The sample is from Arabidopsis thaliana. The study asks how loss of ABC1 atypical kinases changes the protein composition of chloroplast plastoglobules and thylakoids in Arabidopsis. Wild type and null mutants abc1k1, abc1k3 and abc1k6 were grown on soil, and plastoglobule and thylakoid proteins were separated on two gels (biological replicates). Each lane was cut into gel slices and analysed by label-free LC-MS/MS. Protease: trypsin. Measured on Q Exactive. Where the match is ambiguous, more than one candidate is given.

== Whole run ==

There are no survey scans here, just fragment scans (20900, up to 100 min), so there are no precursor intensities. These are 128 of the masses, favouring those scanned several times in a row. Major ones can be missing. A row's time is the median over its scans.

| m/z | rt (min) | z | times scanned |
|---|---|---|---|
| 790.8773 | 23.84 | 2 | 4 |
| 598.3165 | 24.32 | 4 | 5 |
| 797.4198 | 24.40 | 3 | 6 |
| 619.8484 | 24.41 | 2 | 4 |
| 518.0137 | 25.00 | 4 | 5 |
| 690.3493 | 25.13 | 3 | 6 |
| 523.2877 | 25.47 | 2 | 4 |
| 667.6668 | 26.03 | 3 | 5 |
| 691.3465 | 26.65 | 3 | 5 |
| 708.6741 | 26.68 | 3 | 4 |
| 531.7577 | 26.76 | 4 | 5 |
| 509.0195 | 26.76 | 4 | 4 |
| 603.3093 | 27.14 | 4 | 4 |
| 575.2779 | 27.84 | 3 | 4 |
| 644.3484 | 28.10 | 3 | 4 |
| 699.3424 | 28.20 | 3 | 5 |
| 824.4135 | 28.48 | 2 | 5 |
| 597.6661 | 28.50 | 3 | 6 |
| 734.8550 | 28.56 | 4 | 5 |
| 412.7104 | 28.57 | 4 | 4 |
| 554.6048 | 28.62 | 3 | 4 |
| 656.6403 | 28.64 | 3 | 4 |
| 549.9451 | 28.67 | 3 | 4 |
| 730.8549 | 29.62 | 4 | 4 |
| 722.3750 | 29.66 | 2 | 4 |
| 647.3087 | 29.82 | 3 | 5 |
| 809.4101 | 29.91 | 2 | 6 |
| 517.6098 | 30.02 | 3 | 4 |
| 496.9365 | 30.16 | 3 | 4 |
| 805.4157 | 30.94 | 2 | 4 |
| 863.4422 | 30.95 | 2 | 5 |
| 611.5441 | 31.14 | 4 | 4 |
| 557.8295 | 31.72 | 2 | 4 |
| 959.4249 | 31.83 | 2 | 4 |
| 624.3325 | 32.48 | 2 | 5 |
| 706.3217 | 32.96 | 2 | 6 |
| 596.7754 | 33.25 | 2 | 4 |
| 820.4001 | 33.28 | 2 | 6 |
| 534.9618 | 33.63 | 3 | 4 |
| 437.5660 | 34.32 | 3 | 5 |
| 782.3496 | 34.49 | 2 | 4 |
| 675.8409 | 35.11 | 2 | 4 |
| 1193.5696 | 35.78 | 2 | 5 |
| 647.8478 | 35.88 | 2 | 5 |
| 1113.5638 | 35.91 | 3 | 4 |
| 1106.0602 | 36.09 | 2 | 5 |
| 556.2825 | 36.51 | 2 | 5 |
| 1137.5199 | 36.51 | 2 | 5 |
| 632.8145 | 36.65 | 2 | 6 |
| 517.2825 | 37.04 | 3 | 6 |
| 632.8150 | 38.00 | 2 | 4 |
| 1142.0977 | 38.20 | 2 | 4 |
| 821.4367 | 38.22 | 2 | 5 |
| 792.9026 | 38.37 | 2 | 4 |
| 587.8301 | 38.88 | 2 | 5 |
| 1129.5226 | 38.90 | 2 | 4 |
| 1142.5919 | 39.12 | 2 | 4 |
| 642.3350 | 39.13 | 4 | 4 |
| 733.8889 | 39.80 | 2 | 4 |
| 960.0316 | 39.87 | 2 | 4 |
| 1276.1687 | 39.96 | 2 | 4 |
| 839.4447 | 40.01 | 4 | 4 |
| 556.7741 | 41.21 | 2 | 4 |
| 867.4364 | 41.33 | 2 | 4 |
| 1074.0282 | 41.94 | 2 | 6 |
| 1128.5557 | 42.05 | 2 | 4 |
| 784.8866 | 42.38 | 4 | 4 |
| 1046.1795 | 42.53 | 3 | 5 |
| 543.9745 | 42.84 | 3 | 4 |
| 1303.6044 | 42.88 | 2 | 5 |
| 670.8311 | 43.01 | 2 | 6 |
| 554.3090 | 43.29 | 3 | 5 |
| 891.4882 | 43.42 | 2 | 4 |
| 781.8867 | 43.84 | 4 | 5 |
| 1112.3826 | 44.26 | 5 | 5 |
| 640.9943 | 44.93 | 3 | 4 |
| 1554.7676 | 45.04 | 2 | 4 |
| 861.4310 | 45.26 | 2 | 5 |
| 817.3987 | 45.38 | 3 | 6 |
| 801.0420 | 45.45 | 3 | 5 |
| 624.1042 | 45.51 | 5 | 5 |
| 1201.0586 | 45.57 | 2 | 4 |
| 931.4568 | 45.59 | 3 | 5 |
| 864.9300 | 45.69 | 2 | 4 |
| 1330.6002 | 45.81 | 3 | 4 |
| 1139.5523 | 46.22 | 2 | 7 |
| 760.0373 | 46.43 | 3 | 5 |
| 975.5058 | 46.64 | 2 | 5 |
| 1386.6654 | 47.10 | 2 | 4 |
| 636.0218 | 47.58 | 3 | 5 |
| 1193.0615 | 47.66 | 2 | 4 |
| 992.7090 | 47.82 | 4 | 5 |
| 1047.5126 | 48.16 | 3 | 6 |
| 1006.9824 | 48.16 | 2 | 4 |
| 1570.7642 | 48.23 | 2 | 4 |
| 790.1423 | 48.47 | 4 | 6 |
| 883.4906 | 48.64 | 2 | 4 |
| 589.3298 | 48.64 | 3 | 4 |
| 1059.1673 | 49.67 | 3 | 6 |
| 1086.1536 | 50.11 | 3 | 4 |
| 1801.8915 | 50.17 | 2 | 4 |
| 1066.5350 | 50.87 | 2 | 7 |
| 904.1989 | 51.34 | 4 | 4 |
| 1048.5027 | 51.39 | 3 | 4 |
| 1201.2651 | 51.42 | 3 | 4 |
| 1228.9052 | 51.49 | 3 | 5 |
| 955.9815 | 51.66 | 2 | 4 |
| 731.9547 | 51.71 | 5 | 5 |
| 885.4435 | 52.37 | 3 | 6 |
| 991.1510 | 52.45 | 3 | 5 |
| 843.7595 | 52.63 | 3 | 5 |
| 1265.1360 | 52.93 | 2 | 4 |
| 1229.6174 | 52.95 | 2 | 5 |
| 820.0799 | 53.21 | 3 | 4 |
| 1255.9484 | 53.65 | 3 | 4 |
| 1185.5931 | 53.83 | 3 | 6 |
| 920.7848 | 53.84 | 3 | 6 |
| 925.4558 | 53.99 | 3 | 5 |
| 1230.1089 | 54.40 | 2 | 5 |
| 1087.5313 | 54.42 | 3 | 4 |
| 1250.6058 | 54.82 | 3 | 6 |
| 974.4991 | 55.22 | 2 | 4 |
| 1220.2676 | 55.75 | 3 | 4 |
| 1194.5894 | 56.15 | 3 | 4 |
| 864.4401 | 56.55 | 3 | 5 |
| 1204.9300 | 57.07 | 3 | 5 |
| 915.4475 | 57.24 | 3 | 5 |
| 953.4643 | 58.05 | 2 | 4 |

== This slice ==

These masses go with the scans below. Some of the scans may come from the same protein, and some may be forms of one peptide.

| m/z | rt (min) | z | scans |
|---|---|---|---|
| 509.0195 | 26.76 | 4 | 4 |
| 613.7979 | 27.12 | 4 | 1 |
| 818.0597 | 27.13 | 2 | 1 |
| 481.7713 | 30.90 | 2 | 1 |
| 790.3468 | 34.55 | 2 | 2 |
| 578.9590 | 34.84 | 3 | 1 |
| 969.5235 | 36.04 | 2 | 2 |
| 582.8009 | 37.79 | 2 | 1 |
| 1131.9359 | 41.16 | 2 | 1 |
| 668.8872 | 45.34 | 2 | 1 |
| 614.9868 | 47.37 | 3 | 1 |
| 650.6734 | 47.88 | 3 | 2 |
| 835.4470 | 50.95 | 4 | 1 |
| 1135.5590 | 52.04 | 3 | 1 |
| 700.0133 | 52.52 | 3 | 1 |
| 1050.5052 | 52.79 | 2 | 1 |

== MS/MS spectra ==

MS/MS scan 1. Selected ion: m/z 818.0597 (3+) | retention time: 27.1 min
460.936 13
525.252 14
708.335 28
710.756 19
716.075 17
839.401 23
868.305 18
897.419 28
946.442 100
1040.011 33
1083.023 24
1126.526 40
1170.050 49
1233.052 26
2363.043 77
Peptide call: LSSSSVVDDGDESEVKDEEIGKK, 60%; alternatively something unlisted, 40%
Fragment annotation:
946.442	y17++
1170.050	y22++
1126.526	y21++
1083.023	y20++
839.401	y15++

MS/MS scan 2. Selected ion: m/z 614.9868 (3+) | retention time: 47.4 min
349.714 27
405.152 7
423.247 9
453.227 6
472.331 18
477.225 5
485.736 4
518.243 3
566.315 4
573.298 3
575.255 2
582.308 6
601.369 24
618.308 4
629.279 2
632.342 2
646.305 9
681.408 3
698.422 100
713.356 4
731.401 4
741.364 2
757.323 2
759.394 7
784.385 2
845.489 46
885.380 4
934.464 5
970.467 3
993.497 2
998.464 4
Peptide call: unassigned

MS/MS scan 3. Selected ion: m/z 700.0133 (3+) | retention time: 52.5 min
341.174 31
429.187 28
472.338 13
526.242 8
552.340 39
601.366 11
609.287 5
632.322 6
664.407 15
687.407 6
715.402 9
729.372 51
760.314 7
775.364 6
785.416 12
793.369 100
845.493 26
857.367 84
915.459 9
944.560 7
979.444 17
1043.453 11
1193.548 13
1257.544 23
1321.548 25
Peptide call: (+42.01)-ANLPILLDYWPSM(+15.99)FGM(+15.99)R, 90%
Fragment annotation:
793.369	y7-CH4SO
857.367	y7
552.340	internal PILLD
429.187	y7++
1321.548	y10
1257.544	y10-CH4SO
979.444	y8-CH4SO
664.407	b6
1043.453	y8
715.402	internal PILLDY
526.242	y4
760.314	y6
609.287	y5-CH4SO

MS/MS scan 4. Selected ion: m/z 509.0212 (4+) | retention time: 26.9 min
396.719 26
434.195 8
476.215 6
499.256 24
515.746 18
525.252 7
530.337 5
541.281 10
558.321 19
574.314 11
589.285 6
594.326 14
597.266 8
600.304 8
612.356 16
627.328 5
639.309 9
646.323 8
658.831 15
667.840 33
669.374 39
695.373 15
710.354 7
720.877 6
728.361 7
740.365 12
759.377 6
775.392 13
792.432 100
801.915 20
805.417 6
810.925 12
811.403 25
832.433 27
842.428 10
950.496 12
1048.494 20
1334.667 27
Peptide call: ALDLASKPEGTGTPTK(+57.02)DFK, 35%; alternatively something unlisted, 65%
Fragment annotation:
792.432	y6
667.840	y12++
1334.667	y12
396.719	y6++
499.256	internal PTK(+57.02)D
801.915	y15-H2O++
695.373	y5
658.831	y12-H2O++
594.326	y4
775.392	y14++
810.925	y15++
950.496	y8
646.323	internal PTK(+57.02)DF

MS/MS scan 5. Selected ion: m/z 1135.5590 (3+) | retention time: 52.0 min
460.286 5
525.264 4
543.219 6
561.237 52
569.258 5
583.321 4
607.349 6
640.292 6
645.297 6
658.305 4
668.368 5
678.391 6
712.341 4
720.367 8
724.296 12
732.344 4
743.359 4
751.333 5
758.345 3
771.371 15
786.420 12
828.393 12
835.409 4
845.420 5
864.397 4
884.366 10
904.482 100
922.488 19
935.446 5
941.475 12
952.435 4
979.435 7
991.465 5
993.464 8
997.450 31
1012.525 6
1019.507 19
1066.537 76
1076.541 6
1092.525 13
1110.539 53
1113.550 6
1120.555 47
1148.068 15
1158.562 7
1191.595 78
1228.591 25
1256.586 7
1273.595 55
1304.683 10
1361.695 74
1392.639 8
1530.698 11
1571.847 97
Peptide call: not identified

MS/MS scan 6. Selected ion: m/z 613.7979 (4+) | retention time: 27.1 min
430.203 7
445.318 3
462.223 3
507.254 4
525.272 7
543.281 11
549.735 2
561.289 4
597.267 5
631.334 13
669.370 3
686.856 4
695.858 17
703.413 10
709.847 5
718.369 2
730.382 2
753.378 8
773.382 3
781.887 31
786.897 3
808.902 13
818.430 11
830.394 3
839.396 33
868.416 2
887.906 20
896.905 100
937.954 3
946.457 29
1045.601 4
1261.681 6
Peptide call: LSSSSVVDDGDESEVKDEEIGKK, 99%
Fragment annotation:
896.905	y16++
839.396	y15++
781.887	y14++
946.457	y17++
887.906	y16-H2O++
695.858	y12++
631.334	y11++
818.430	y7
543.281	b6-H2O
703.413	y6
753.378	y13++
1261.681	y11
1045.601	y9
561.289	b6
686.856	y12-H2O++
937.954	y17-NH3++
773.382	y14-NH3++
462.223	b5
445.318	y4
830.394	y15-H2O++

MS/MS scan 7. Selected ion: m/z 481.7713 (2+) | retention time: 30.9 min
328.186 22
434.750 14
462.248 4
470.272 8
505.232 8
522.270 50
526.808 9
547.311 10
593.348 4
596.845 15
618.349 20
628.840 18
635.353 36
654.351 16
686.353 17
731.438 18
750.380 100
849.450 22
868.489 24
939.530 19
Peptide call: IVDIPSYR, 95%
Fragment annotation:
750.380	y6
522.270	y4
635.353	y5
849.450	y7
328.186	b3

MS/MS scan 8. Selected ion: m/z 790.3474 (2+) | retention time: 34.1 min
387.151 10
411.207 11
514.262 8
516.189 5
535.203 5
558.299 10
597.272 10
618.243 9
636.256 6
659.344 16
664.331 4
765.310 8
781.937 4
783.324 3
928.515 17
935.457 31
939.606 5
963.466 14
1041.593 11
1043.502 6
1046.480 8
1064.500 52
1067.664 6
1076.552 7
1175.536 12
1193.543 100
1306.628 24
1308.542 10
Peptide call: no reliable match

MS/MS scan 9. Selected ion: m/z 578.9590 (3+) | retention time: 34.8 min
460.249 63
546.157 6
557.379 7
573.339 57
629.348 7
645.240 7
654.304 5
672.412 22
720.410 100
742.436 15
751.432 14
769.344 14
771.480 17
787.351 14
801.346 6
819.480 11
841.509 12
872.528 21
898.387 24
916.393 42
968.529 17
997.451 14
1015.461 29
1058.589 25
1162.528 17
Peptide call: EKIN(+0.98)GEDEVFIGDIR, 80%; alternatively something unlisted, 20%
Fragment annotation:
720.410	y6
460.249	y4
573.339	y5
916.393	b8
1015.461	b9
898.387	b8-H2O
1162.528	b10
997.451	b9-H2O
769.344	b7-H2O
787.351	b7
819.480	y7
654.304	b6-H2O

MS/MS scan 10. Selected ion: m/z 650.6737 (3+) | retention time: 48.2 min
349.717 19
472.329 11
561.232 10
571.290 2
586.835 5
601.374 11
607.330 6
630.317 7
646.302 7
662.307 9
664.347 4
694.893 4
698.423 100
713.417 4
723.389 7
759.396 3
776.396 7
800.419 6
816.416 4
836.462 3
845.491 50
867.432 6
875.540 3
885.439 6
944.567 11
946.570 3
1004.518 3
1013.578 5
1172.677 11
Peptide call: none found

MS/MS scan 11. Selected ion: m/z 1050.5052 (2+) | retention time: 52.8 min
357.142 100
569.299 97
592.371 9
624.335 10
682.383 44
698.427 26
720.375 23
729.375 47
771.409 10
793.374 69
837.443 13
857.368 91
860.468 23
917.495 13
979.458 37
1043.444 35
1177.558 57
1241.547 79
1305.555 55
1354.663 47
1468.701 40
Peptide call: (+42.01)-ANEVILLDFWPSM(+15.99)FGM(+15.99)R, 90%
Fragment annotation:
357.142	b3
569.299	b5
857.368	y7
1241.547	y10-CH4SO
793.374	y7-CH4SO
1305.555	y10
682.383	b6
979.458	y8-CH4SO
1043.444	y8

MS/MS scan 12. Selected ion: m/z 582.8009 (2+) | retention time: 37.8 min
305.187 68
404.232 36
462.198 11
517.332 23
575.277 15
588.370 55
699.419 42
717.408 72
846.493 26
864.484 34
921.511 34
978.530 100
Peptide call: DAGGFEALVTGK, 99%
Fragment annotation:
978.530	y10
717.408	y7
305.187	y3
588.370	y6
921.511	y9
864.484	y8
517.332	y5

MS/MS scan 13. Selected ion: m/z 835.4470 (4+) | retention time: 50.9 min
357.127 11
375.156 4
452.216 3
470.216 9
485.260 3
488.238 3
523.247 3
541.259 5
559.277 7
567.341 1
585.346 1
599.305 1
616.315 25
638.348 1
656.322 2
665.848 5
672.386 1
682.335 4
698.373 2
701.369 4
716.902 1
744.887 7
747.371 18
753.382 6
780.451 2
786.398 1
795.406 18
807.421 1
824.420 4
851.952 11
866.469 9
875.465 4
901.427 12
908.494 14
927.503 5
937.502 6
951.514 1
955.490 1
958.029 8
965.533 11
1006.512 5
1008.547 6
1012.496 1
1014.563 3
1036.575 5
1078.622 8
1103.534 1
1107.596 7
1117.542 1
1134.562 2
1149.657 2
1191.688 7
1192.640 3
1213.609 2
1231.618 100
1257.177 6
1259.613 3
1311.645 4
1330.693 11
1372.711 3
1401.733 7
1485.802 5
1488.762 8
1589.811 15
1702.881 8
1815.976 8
Peptide call: DTASIAPAVEGIDALVILTSAVPQMKPGFDPSK, 99%
Fragment annotation:
1231.618	y11
616.315	y11++
747.371	y7
795.406	y15++
1589.811	y15
908.494	y17++
851.952	y16++
1330.693	y12
1702.881	y16
958.029	y18++
1488.762	y14
1815.976	y17
1107.596	y21++
559.277	b6
744.887	y14++
1401.733	y13
1257.177	y24++
1006.512	y9
541.259	b6-H2O
927.503	y27+++
665.848	y12++
375.156	b4
1311.645	b14
875.465	y8
701.369	y13++
485.260	internal PQMK
1014.563	y19++
488.238	b5
1192.640	y23++
1134.562	y10
1213.609	y11-H2O
656.322	b7
1012.496	b11
955.490	b10
1117.542	y10-NH3
786.398	y15-H2O++

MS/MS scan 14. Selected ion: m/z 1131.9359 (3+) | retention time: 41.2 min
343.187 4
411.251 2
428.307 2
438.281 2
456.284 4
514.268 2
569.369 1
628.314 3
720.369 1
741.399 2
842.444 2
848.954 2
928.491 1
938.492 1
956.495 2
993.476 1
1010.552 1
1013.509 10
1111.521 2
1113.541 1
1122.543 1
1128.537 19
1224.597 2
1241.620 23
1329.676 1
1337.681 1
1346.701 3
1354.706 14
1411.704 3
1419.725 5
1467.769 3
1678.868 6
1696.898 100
Peptide call: no confident match

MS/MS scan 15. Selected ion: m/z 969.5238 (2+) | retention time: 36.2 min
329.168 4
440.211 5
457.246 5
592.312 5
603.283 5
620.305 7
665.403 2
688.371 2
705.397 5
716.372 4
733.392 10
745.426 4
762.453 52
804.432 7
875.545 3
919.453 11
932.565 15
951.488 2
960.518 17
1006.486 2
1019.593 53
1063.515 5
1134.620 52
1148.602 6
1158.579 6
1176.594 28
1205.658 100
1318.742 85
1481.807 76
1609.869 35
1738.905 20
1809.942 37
Peptide call: KAEQYLADSGIPYTIIR, 99%
Fragment annotation:
1205.658	y11
1318.742	y12
1481.807	y13
1019.593	y9
1134.620	y10
762.453	y6
1809.942	y16
1609.869	y14
1176.594	b11
1738.905	y15
960.518	prec-H2O++
932.565	y8
919.453	b8
733.392	b6
804.432	b7
620.305	b5
1158.579	b11-H2O
1148.602	a11
440.211	b4-NH3
603.283	b5-NH3
705.397	a6
1063.515	b10
592.312	a5
457.246	b4
716.372	b6-NH3
745.426	y6-NH3
875.545	y7
1006.486	b9
665.403	y5

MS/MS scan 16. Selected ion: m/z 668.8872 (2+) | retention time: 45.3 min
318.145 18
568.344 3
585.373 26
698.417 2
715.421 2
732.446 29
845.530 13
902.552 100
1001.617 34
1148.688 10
Peptide call: ATVYGALIIYPR, 55%; alternatively ATYVGALIIYPR, 5%; alternatively something unlisted, 40%
Fragment annotation (top candidate):
902.552	b9
845.530	y7

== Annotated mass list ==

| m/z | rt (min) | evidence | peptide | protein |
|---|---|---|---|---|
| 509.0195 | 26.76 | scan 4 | ALDLASKPEGTGTPTK(+57.02)DFK (only a guess) | At2g37660, if the peptide is right |
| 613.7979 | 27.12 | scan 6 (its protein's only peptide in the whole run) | LSSSSVVDDGDESEVKDEEIGKK | Copper ion transmembrane transporter (Q8LG21) (rests on one peptide) |
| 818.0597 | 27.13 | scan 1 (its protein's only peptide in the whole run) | LSSSSVVDDGDESEVKDEEIGKK (uncertain) | Copper ion transmembrane transporter (Q8LG21), if the peptide is right (rests on one peptide) |
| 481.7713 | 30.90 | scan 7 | IVDIPSYR | rps4 |
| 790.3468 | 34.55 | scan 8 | unknown | - |
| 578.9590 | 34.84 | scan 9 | EKIN(+0.98)GEDEVFIGDIR (uncertain) | At2g37660, if the peptide is right |
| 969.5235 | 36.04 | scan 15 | KAEQYLADSGIPYTIIR | At2g37660 |
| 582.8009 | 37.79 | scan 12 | DAGGFEALVTGK | PAP13 (or a close relative) |
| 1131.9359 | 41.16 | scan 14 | unknown | - |
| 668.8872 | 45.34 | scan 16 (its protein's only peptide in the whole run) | ATVYGALIIYPR (uncertain) | LAC3, if the peptide is right (rests on one peptide) |
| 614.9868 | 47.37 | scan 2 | unknown | - |
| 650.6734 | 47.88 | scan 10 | unknown | - |
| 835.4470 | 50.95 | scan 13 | DTASIAPAVEGIDALVILTSAVPQMKPGFDPSK | At2g37660 |
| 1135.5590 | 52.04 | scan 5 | unknown | - |
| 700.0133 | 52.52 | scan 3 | (+42.01)-ANLPILLDYWPSM(+15.99)FGM(+15.99)R | GSTU20 |
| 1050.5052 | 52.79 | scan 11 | (+42.01)-ANEVILLDFWPSM(+15.99)FGM(+15.99)R | GSTU19 |

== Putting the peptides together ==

- Scans 13 and 15: 2 peptides of Uncharacterized protein At2g37660, chloroplastic (At2g37660, O80934). These scans cover residues 131-163 and 229-245 of its 325 residues. Scans 4 and 9 may belong here too.